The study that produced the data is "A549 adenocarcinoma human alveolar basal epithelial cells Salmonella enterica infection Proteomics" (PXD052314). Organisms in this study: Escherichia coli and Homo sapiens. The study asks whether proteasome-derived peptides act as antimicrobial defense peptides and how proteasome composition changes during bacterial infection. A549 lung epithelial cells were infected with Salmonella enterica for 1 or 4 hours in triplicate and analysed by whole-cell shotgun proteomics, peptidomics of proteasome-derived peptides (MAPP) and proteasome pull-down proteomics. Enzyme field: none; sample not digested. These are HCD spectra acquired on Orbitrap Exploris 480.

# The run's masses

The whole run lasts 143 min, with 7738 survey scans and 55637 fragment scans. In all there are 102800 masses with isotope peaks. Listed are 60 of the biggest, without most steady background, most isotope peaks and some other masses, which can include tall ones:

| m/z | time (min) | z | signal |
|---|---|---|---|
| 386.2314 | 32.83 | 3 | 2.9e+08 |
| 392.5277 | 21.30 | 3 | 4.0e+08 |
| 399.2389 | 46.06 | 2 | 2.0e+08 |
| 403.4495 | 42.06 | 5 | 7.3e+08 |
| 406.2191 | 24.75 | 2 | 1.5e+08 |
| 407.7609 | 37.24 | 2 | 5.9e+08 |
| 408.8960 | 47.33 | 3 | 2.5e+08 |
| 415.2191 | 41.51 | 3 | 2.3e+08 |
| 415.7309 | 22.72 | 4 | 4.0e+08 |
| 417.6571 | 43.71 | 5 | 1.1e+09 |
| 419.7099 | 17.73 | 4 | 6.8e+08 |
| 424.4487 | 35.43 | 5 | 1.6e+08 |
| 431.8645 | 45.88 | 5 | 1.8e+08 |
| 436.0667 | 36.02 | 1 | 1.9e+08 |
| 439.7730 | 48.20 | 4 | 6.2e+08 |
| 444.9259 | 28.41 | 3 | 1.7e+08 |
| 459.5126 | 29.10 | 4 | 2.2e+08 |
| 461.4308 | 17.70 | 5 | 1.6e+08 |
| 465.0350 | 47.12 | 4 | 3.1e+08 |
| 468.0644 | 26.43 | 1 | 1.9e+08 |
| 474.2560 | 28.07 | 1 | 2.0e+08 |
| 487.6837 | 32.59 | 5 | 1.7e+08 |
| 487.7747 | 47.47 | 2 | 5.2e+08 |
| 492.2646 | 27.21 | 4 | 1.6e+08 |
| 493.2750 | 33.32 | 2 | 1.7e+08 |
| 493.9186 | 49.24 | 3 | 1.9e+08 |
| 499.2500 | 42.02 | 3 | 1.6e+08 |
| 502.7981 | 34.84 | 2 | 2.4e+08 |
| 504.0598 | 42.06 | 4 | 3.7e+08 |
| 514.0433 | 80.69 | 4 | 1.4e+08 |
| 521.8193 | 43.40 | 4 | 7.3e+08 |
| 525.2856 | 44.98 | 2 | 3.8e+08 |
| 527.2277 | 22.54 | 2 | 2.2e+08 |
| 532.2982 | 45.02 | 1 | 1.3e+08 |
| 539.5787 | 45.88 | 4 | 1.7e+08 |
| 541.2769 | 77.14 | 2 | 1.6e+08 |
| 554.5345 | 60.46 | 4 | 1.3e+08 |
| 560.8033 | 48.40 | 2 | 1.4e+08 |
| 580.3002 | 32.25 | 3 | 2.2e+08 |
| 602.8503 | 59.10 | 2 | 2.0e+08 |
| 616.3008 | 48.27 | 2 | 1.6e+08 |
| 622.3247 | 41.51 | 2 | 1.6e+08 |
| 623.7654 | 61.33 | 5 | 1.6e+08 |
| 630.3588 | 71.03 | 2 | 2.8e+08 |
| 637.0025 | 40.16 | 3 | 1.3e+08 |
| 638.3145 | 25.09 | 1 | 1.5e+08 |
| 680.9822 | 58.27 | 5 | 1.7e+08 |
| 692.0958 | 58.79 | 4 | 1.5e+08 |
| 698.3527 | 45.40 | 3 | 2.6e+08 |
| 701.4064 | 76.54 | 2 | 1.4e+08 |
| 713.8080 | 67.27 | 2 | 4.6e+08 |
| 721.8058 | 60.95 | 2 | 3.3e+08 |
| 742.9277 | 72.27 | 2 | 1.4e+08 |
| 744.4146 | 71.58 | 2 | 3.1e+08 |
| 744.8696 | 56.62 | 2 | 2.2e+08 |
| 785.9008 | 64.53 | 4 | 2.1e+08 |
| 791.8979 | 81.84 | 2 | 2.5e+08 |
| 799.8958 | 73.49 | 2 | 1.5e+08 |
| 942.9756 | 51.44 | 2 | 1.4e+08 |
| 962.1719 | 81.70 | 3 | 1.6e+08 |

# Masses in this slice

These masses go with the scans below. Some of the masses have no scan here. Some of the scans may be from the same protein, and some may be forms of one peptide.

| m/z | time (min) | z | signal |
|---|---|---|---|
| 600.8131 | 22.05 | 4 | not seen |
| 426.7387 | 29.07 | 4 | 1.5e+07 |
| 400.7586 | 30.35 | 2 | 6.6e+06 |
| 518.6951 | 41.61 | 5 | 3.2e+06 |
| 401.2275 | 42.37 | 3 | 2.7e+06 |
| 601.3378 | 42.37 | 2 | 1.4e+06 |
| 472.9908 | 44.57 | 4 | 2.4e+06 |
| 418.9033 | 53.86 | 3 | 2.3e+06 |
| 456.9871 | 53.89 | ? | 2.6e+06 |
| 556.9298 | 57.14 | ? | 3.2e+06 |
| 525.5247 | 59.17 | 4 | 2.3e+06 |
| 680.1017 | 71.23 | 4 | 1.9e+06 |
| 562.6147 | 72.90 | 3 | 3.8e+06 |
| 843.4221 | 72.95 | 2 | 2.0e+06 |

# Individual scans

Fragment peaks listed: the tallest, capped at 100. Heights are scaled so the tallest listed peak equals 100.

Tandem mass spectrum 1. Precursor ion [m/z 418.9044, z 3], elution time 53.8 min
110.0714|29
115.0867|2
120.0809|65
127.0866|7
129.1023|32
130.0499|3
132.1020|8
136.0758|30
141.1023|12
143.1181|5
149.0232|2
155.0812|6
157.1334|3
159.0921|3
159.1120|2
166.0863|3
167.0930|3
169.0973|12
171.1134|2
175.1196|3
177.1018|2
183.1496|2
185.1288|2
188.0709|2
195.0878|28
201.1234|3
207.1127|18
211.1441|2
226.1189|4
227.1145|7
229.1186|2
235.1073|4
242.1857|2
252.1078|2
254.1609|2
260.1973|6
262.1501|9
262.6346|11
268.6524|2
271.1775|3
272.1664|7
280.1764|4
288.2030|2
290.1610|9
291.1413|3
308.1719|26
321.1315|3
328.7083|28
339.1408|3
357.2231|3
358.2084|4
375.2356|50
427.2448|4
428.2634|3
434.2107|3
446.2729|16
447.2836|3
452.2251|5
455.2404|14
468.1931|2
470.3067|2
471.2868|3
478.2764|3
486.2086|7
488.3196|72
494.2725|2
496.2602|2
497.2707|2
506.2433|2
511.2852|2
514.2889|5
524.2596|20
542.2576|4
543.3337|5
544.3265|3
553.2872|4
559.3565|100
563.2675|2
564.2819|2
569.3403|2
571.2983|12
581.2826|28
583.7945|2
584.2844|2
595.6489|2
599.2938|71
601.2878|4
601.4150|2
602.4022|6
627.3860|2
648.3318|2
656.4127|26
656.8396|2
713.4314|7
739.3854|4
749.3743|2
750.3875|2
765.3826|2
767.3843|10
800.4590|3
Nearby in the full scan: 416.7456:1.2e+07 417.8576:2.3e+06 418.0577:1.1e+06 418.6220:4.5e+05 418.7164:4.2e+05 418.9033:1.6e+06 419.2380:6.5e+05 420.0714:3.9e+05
Sequence: HGIFSGPAISRI, probability 99%
Protein: Ribose-phosphate pyrophosphokinase 1 (PRPS1, P60891) (or a close relative)
Peak labels: 110.0714 is immonium H, 120.0809 is immonium F, 127.0866 is internal GP-CO, 132.1020 is y1, 141.1023 is internal PA-CO, 143.1181 is internal GI-CO, 155.0812 is internal GP, 157.1334 is internal AI-CO, 167.0930 is a2, 169.0973 is internal PA, 171.1134 is internal GI, 185.1288 is internal AI, 195.0878 is b2, 201.1234 is internal IS, 207.1127 is internal FS-CO, 226.1189 is internal GPA, 235.1073 is internal FS, 262.6346 is b5-H2O^2, 271.1775 is y2-NH3, 288.2030 is y2, 290.1610 is b3-H2O, 308.1719 is b3, 328.7083 is y6^2, 357.2231 is y7^2, 358.2084 is y3-NH3, 375.2356 is y3, 427.2448 is a4, 428.2634 is internal AISR, 455.2404 is b4, 470.3067 is y4-H2O, 488.3196 is y4, 524.2596 is b5-H2O, 559.3565 is y5, 571.2983 is a6, 581.2826 is b6-H2O, 599.2938 is b6, 656.4127 is y6, 713.4314 is y7, 739.3854 is a8, 749.3743 is b8-H2O, 767.3843 is b8, 800.4590 is y8

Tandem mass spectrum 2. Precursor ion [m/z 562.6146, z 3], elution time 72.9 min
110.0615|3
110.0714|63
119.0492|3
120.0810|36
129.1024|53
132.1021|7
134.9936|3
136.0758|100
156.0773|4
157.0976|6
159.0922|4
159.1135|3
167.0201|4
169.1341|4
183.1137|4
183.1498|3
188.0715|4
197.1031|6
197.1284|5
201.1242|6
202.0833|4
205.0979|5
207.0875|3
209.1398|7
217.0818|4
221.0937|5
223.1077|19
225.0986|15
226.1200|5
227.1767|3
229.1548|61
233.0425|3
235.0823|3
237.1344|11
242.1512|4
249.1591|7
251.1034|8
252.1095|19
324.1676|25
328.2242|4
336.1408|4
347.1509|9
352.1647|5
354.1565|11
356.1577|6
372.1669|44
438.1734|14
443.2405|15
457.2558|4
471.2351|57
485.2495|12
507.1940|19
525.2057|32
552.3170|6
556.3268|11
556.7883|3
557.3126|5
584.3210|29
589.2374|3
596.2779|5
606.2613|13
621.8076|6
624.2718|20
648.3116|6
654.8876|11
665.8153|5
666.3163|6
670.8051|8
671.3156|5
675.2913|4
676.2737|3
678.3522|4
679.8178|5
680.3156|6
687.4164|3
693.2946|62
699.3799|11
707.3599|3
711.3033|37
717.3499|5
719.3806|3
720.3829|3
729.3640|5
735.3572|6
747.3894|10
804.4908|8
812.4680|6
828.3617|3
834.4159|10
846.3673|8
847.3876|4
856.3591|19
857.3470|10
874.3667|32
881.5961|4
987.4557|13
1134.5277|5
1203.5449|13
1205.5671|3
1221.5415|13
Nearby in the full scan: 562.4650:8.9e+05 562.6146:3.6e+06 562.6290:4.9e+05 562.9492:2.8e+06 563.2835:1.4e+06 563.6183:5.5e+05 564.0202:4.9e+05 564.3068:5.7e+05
Sequence: HNGESVSYLFSHVPL, probability 99%
Protein: Ribose-phosphate pyrophosphokinase 1 (PRPS1, P60891) (or a close relative)
Peak labels: 110.0714 is immonium H, 120.0810 is immonium F, 132.1021 is y1, 136.0758 is immonium Y, 169.1341 is internal VP-CO, 197.1031 is internal SH-CO, 197.1284 is internal VP, 207.0875 is internal SH-H2O, 209.1398 is internal HV-CO, 217.0818 is internal ES, 223.1077 is internal SY-CO, 225.0986 is internal SH, 229.1548 is y2, 235.0823 is b2-NH3, 237.1344 is internal HV, 251.1034 is internal SY, 252.1095 is b2, 324.1676 is internal SHV, 328.2242 is y3, 347.1509 is b7-H2O^2, 354.1565 is internal FSH-H2O, 356.1577 is b7^2, 372.1669 is internal FSH, 438.1734 is b4, 471.2351 is internal FSHV, 485.2495 is internal LFSH, 507.1940 is b5-H2O, 525.2057 is b5, 552.3170 is y5, 596.2779 is a6, 606.2613 is b6-H2O, 624.2718 is b6, 670.8051 is b12-H2O^2, 679.8178 is b12^2, 680.3156 is b12^2 13C, 693.2946 is b7-H2O, 699.3799 is y6, 711.3033 is b7, 812.4680 is y7, 856.3591 is b8-H2O, 857.3470 is b8-NH3, 874.3667 is b8, 987.4557 is b9, 1134.5277 is b10, 1203.5449 is b11-H2O, 1221.5415 is b11

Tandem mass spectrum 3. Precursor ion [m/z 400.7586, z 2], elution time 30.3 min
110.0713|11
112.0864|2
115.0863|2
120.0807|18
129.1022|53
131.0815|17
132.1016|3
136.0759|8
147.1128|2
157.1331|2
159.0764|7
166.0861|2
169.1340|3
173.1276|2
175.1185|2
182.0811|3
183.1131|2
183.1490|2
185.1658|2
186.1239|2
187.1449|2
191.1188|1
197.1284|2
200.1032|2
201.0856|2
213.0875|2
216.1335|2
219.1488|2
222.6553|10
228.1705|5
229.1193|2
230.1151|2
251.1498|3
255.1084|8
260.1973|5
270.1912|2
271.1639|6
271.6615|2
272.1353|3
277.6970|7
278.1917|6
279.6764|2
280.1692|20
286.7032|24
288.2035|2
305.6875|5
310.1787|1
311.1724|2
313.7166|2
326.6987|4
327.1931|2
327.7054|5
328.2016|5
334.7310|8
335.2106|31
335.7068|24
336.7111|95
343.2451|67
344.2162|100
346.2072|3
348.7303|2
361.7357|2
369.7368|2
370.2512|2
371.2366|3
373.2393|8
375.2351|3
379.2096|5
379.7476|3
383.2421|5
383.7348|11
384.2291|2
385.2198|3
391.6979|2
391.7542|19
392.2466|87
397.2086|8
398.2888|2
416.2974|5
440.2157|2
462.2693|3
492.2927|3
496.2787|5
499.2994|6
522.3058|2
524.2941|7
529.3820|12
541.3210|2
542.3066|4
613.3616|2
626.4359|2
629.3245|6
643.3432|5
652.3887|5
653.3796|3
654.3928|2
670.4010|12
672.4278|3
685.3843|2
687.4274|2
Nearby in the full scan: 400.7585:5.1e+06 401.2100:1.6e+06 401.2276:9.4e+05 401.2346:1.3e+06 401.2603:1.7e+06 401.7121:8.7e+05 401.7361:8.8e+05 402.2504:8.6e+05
Sequence: KAQGRKL, probability 60% / another sequence or form, probability 40%
Peak labels: 112.0864 is immonium R-NH3, 132.1016 is y1, 183.1131 is b2-NH3, 260.1973 is y2, 271.1639 is b5^2, 311.1724 is b3-NH3, 326.6987 is b6-NH3^2, 328.2016 is b3, 335.2106 is b6^2, 336.7111 is y6^2, 385.2198 is b4, 391.7542 is precursor-H2O^2, 392.2466 is precursor-NH3^2, 398.2888 is y3-H2O, 416.2974 is y3, 524.2941 is b5-NH3, 541.3210 is b5, 652.3887 is b6-NH3

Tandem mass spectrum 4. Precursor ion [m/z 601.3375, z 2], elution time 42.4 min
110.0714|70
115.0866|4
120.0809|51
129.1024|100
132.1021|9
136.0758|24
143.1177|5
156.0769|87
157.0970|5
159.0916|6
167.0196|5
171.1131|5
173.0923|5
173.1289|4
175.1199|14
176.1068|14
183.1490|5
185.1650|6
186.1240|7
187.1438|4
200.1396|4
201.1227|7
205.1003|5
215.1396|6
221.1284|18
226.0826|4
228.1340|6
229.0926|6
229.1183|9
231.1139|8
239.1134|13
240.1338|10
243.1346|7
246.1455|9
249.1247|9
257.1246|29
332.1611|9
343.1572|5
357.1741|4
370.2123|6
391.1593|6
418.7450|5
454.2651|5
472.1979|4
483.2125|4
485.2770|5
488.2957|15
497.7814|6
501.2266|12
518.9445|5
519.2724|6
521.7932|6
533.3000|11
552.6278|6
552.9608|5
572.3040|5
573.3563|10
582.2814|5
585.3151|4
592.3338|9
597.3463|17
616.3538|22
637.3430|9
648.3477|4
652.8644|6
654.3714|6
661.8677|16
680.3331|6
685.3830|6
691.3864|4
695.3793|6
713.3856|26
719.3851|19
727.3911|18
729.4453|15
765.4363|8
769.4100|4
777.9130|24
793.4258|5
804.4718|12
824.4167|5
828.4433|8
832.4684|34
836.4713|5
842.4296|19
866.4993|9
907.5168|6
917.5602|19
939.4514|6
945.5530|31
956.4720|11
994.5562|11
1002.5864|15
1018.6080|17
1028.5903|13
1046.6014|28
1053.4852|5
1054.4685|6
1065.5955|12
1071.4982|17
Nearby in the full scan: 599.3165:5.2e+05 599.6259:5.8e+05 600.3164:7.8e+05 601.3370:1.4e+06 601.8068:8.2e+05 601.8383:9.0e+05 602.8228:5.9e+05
Sequence: GATRVYAILTH, probability 99%
Protein: Ribose-phosphate pyrophosphokinase 1 (PRPS1, P60891) (or a close relative)
Peak labels: 110.0714 is immonium H, 136.0758 is immonium Y, 156.0769 is y1, 239.1134 is y2-H2O, 257.1246 is y2, 370.2123 is y3, 592.3338 is precursor-H2O^2, 648.3477 is b6, 691.3864 is a7, 719.3851 is b7, 804.4718 is a8, 832.4684 is b8, 917.5602 is a9, 945.5530 is b9, 1018.6080 is a10, 1028.5903 is b10-H2O, 1046.6014 is b10

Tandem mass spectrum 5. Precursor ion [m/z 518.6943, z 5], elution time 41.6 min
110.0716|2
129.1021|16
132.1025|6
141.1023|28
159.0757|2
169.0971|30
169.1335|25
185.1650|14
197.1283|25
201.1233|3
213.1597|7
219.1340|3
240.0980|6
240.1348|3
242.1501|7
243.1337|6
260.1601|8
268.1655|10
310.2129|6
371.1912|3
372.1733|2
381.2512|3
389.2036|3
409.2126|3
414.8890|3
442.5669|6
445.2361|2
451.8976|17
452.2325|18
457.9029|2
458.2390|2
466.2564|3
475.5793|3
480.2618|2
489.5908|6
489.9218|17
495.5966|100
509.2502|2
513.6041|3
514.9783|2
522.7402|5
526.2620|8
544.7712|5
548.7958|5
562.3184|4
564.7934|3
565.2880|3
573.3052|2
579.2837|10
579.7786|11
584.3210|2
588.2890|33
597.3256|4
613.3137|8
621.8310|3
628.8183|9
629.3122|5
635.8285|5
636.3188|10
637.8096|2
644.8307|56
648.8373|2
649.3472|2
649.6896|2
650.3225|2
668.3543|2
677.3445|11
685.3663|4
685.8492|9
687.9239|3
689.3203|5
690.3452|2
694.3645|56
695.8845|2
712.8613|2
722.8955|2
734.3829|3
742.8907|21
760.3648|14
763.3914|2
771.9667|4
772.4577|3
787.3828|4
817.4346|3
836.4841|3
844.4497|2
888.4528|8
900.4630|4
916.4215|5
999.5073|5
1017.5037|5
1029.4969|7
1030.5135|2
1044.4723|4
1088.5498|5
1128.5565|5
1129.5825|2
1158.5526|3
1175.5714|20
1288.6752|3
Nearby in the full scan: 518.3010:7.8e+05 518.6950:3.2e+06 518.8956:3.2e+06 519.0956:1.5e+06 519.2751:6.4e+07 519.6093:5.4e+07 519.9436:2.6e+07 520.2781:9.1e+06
Sequence: LVIVAIAWTPRLQTM(ox)TNVFVTSL, probability 30% / VKHGLRALRETLPAEQDLTTKNV, probability 25% / another sequence or form, probability 45%
Protein: Beta-3 adrenergic receptor (ADRB3, P13945), if the peptide is right
Peak labels under the best match: 132.1025 is y1, 185.1650 is a2, 201.1233 is y2-H2O, 213.1597 is b2, 219.1340 is y2, 763.3914 is y13^2, 1128.5565 is y10
Probable second peptide in the scan: APVISAEKAYHEQL, 3+, precursor 519.28. Ions: 169.0971 is b2, 260.1601 is y2, 268.1655 is b3, 381.2512 is b4, 389.2036 is y3, 526.2620 is y4, 689.3203 is y5, 760.3648 is y6, 888.4528 is y7, 1017.5037 is y8, 1175.5714 is y10

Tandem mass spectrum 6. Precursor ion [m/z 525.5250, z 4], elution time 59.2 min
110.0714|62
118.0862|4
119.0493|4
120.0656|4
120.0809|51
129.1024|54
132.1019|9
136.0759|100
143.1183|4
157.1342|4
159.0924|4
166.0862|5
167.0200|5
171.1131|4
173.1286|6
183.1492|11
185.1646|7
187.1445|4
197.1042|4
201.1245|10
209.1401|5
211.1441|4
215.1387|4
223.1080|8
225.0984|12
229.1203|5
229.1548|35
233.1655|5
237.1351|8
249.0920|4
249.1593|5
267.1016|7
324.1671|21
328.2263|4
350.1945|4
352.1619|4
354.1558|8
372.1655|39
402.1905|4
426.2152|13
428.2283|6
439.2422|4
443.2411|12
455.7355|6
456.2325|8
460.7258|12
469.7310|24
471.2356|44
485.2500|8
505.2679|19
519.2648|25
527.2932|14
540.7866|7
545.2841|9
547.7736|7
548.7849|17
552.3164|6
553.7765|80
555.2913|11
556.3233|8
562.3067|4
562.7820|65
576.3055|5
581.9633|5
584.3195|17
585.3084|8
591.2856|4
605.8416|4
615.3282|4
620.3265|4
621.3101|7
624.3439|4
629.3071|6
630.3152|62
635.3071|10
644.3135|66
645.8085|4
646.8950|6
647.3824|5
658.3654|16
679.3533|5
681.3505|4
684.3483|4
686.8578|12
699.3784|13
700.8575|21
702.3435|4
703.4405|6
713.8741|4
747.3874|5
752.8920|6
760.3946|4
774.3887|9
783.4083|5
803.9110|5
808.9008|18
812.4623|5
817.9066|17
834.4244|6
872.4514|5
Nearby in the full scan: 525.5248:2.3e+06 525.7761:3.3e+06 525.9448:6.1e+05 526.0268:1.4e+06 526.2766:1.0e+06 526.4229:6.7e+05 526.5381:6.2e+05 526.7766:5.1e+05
Relative to scan 2, the neutral mass is about 413.25 Da heavier. Recurring here: that scan's y1, y2, y3, y5, y6 and y7. Shifted by that mass, divided by the ion's charge: that scan's b7^2 to 562.7820 (b10^2 here).
Sequence: RRTHNGESVSYLFSHVPL, probability 99%
Protein: Ribose-phosphate pyrophosphokinase 1 (PRPS1, P60891) (or a close relative)
Peak labels: 110.0714 is immonium H, 120.0809 is immonium F, 132.1019 is y1, 136.0759 is immonium Y, 197.1042 is internal SH-CO, 209.1401 is internal HV-CO, 211.1441 is y2-H2O, 225.0984 is internal SH, 229.1548 is y2, 237.1351 is internal HV, 324.1671 is internal SHV, 328.2263 is y3, 350.1945 is y6^2, 354.1558 is internal FSH-H2O, 372.1655 is internal FSH, 426.2152 is b7^2, 460.7258 is b8-H2O^2, 469.7310 is b8^2, 471.2356 is internal FSHV, 485.2500 is internal LFSH, 519.2648 is b9^2, 552.3164 is y5, 553.7765 is b10-H2O^2, 562.7820 is b10^2, 635.3071 is b11-H2O^2, 644.3135 is b11^2, 699.3784 is y6, 700.8575 is b12^2, 774.3887 is b13^2, 808.9008 is b14-H2O^2, 812.4623 is y7, 817.9066 is b14^2

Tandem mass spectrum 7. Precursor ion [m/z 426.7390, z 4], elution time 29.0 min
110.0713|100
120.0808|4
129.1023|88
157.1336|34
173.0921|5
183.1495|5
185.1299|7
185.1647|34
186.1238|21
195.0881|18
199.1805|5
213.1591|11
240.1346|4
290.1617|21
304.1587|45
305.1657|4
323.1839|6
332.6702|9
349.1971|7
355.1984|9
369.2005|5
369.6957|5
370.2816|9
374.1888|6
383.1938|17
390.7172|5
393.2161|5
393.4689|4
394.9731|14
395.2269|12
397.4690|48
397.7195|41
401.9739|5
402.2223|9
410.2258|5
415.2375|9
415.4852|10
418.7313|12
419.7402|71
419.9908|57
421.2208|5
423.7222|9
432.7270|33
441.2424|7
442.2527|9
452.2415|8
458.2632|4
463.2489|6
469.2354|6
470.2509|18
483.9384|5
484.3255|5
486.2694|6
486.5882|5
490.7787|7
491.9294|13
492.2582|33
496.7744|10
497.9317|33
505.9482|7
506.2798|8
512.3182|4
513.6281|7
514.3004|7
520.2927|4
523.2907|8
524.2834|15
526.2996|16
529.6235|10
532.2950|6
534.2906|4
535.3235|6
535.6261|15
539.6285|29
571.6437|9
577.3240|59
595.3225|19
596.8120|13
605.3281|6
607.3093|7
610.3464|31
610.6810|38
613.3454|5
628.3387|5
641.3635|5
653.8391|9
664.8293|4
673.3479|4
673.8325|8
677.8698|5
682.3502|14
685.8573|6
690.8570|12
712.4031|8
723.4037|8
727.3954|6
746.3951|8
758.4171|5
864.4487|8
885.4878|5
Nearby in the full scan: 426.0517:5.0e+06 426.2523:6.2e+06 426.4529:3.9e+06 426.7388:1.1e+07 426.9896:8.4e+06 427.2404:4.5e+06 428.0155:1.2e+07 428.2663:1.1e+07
Sequence: no peptide assigned

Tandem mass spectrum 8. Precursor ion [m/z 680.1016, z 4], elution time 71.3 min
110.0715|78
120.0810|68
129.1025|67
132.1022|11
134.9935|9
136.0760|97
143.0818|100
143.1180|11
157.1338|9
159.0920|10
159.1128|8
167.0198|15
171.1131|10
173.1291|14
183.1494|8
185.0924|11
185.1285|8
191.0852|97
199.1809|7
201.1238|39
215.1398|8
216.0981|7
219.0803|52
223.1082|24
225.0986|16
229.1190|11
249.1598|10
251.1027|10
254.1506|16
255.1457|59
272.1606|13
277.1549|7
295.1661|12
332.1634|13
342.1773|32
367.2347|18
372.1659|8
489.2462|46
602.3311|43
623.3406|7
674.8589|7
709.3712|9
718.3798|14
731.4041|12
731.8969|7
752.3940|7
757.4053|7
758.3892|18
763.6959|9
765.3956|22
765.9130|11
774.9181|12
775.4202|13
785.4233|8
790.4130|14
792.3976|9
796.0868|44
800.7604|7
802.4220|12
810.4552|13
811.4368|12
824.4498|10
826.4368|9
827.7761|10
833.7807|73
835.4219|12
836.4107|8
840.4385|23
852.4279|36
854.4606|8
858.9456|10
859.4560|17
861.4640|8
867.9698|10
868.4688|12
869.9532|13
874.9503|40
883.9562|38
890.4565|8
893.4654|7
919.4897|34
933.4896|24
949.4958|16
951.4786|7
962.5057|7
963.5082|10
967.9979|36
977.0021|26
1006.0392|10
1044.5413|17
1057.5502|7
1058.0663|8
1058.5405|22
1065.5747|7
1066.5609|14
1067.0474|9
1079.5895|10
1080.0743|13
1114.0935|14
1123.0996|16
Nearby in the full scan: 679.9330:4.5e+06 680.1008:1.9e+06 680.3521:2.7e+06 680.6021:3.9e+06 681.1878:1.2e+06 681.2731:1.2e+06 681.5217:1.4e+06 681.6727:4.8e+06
Sequence: SMILAEAIRRTHNGESVSYLFSHV, probability 90%
Protein: Ribose-phosphate pyrophosphokinase 1 (PRPS1, P60891) (or a close relative)
Peak labels: 110.0715 is immonium H, 120.0810 is immonium F, 136.0760 is immonium Y, 157.1338 is internal LA-CO, 185.1285 is internal LA, 191.0852 is a2, 219.0803 is b2, 223.1082 is internal SY-CO, 225.0986 is internal SH, 249.1598 is internal YL-CO, 251.1027 is internal SY, 255.1457 is y2, 277.1549 is internal YL, 332.1634 is b3, 342.1773 is y3, 372.1659 is internal FSH, 489.2462 is y4, 602.3311 is y5, 758.3892 is y20^3, 765.3956 is y6, 796.0868 is y21^3, 811.4368 is b8-H2O, 833.7807 is y22^3, 840.4385 is b15^2, 852.4279 is y7, 874.9503 is b16-H2O^2, 883.9562 is b16^2, 933.4896 is b17^2, 967.9979 is b18-H2O^2, 977.0021 is b18^2, 1058.5405 is b19^2

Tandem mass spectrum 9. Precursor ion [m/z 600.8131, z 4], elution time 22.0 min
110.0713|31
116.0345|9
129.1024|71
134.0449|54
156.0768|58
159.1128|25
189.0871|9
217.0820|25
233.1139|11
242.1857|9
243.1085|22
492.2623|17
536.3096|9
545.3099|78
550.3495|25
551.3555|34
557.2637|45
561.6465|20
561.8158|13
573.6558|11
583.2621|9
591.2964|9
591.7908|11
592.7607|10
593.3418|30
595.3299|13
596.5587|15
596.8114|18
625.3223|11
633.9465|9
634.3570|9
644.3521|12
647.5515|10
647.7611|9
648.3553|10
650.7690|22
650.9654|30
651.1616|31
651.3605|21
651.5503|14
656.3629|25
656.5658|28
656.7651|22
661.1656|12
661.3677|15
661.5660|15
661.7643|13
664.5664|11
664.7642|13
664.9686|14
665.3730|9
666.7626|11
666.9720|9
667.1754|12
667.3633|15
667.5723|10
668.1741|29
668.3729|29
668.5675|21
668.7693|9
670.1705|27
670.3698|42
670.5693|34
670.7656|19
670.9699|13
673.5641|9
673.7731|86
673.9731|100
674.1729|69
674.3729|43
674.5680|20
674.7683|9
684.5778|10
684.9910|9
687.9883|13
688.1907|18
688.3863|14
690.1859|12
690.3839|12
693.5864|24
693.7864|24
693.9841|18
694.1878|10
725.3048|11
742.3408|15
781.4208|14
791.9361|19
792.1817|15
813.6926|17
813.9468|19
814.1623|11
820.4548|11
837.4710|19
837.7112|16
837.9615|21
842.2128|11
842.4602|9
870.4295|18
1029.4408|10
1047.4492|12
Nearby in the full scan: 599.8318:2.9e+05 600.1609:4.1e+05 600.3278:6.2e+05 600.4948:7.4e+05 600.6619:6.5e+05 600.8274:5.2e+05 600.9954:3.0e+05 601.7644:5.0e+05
Sequence: no confident match

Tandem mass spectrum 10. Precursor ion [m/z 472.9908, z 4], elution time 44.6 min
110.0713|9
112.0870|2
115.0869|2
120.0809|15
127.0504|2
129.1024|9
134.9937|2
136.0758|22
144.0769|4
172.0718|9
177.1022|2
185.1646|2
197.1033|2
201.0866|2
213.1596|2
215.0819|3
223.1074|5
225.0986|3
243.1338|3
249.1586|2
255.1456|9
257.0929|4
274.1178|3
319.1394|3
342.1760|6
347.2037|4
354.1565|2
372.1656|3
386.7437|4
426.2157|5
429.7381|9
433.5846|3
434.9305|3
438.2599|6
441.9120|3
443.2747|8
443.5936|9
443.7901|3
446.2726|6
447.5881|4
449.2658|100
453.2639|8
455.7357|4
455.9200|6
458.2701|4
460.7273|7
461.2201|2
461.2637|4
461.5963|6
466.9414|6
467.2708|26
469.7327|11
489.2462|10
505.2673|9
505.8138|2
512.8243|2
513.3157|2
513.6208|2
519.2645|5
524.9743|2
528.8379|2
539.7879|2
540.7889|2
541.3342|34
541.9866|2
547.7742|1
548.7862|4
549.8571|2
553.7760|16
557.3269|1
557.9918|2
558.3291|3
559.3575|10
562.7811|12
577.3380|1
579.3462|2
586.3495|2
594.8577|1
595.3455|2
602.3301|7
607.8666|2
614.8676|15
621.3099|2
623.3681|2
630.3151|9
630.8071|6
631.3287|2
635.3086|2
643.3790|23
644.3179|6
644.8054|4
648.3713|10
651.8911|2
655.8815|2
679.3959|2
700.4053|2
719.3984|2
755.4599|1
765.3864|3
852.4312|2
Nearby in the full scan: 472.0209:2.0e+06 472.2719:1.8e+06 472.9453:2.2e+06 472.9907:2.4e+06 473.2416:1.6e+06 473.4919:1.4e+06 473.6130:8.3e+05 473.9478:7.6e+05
Against scan 6, the neutral mass is about 210.14 Da lighter. Recurring here: scan 6's b7^2, b8^2, b9^2, b10^2 and b11^2. Moved by the same mass: that scan's y5 to 342.1760 (y3 here), y6 to 489.2462 (y4 here), y7 to 602.3301 (y5 here).
Sequence: RRTHNGESVSYLFSHV, probability 99%
Protein: Ribose-phosphate pyrophosphokinase 1 (PRPS1, P60891) (or a close relative)
Peak labels: 110.0713 is immonium H, 112.0870 is immonium R-NH3, 120.0809 is immonium F, 136.0758 is immonium Y, 255.1456 is y2, 342.1760 is y3, 354.1565 is internal FSH-H2O, 372.1656 is internal FSH, 426.2157 is b7^2, 460.7273 is b8-H2O^2, 461.2201 is b8-NH3^2, 469.7327 is b8^2, 489.2462 is y4, 519.2645 is b9^2, 553.7760 is b10-H2O^2, 562.7811 is b10^2, 602.3301 is y5, 630.3151 is precursor^3, 635.3086 is b11-H2O^2, 644.3179 is b11^2, 765.3864 is y6, 852.4312 is y7

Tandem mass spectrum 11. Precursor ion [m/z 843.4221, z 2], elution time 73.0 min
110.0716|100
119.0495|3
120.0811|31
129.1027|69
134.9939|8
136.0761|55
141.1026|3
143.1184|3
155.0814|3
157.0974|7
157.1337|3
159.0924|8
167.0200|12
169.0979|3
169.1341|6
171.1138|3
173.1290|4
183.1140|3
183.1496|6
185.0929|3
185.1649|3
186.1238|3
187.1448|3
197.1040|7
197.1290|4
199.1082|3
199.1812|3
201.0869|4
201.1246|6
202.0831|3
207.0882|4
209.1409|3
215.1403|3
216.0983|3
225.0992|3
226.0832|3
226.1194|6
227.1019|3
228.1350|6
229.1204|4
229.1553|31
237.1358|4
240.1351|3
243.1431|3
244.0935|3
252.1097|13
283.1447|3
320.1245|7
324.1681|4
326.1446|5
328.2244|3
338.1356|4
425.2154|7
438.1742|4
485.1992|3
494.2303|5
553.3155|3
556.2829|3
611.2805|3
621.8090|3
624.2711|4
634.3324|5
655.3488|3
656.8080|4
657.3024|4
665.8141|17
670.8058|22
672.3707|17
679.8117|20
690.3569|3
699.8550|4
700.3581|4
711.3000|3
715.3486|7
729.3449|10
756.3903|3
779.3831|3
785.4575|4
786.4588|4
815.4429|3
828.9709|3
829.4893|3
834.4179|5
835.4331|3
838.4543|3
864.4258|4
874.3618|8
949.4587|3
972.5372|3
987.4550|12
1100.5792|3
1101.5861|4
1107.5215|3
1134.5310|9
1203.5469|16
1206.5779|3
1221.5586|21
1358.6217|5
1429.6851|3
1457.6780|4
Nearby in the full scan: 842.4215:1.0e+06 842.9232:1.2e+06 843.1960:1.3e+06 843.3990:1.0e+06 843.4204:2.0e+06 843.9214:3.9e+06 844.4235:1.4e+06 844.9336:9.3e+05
Same neutral mass as scan 2, at another charge and at about the same time. Recurring here: scan 2's b7, b8, b9, b10, b11, b12^2, y2 and y3.
Sequence: HNGESVSYLFSHVPL, probability 90%
Protein: Ribose-phosphate pyrophosphokinase 1 (PRPS1, P60891) (or a close relative)
Peak labels: 110.0716 is immonium H, 120.0811 is immonium F, 136.0761 is immonium Y, 169.1341 is internal VP-CO, 197.1040 is internal SH-CO, 197.1290 is internal VP, 207.0882 is internal SH-H2O, 209.1409 is internal HV-CO, 225.0992 is internal SH, 229.1553 is y2, 237.1358 is internal HV, 252.1097 is b2, 324.1681 is internal SHV, 328.2244 is y3, 438.1742 is b4, 494.2303 is b9^2, 611.2805 is b11^2, 624.2711 is b6, 670.8058 is b12-H2O^2, 679.8117 is b12^2, 711.3000 is b7, 729.3449 is b13^2, 834.4179 is precursor-H2O^2, 874.3618 is b8, 987.4550 is b9, 1134.5310 is b10, 1203.5469 is b11-H2O, 1221.5586 is b11, 1358.6217 is b12, 1429.6851 is a13, 1457.6780 is b13
Probable second peptide in the scan: SSYFVEWIPNNVKT, 2+, precursor 842.42. Ions: 338.1356 is b3, 672.3707 is y6, 785.4575 is y7, 1100.5792 is y9

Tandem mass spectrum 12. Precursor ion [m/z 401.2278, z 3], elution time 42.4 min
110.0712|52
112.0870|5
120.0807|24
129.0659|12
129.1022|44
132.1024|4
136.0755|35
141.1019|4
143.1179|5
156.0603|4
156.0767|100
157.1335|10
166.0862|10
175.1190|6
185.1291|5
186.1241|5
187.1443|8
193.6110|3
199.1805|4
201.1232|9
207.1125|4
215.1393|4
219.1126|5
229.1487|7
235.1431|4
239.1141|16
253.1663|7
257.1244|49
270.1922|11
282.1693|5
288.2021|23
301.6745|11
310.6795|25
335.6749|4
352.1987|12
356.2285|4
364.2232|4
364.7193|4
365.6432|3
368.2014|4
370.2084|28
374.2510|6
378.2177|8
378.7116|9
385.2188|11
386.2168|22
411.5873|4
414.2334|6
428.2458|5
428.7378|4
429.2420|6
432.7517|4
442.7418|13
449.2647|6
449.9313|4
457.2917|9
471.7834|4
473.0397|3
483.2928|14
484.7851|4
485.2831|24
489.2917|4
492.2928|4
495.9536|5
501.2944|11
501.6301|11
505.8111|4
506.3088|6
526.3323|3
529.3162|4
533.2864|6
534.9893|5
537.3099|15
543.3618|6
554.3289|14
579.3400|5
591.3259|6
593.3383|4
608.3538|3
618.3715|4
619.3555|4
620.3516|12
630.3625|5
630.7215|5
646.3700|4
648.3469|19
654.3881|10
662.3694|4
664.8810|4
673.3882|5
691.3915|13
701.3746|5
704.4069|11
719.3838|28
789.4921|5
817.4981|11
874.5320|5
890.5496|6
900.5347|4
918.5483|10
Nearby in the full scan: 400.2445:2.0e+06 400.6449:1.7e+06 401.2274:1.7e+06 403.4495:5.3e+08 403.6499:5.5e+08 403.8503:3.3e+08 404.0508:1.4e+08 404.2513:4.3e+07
The same neutral mass as scan 4, at another charge and at about the same time. Shared peaks include scan 4's b6, b7, y1, y2 and y3.
Sequence: GATRVYAILTH, probability 99%
Protein: Ribose-phosphate pyrophosphokinase 1 (PRPS1, P60891) (or a close relative)
Peak labels: 110.0712 is immonium H, 112.0870 is immonium R-NH3, 129.0659 is b2, 136.0755 is immonium Y, 156.0767 is y1, 157.1335 is internal AI-CO, 185.1291 is internal AI, 187.1443 is internal LT-CO, 193.6110 is b4^2, 215.1393 is internal LT, 239.1141 is y2-H2O, 257.1244 is y2, 352.1987 is y3-H2O, 368.2014 is b4-H2O, 370.2084 is y3, 386.2168 is b4, 457.2917 is a5, 483.2928 is y4, 485.2831 is b5, 537.3099 is y9^2, 554.3289 is y5, 620.3516 is a6, 648.3469 is b6, 691.3915 is a7, 701.3746 is b7-H2O, 719.3838 is b7

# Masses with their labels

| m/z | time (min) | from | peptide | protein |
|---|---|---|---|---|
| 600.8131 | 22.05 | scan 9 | unlabelled | - |
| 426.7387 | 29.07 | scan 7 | unlabelled | - |
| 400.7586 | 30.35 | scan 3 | KAQGRKL (uncertain) | - |
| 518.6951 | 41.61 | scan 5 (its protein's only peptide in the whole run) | LVIVAIAWTPRLQTM(ox)TNVFVTSL (only a guess) | ADRB3, if the peptide is right (rests on one peptide) |
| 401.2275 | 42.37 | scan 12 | GATRVYAILTH | PRPS1 (or a close relative) |
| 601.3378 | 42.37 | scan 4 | GATRVYAILTH | PRPS1 (or a close relative) |
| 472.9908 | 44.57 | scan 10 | RRTHNGESVSYLFSHV | PRPS1 (or a close relative) |
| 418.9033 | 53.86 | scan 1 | HGIFSGPAISRI | PRPS1 (or a close relative) |
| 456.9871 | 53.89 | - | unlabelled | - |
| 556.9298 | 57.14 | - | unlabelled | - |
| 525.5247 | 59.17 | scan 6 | RRTHNGESVSYLFSHVPL | PRPS1 (or a close relative) |
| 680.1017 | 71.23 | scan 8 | SMILAEAIRRTHNGESVSYLFSHV | PRPS1 (or a close relative) |
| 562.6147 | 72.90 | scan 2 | HNGESVSYLFSHVPL | PRPS1 (or a close relative) |
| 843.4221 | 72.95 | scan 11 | HNGESVSYLFSHVPL | PRPS1 (or a close relative) |

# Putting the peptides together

- Scans 1, 2, 4, 6, 8, 10, 11 and 12: 6 peptides of Ribose-phosphate pyrophosphokinase 1 (PRPS1, P60891). These scans cover residues 240-261 and 293-318 of its 318 residues. Each could also come from a close relative.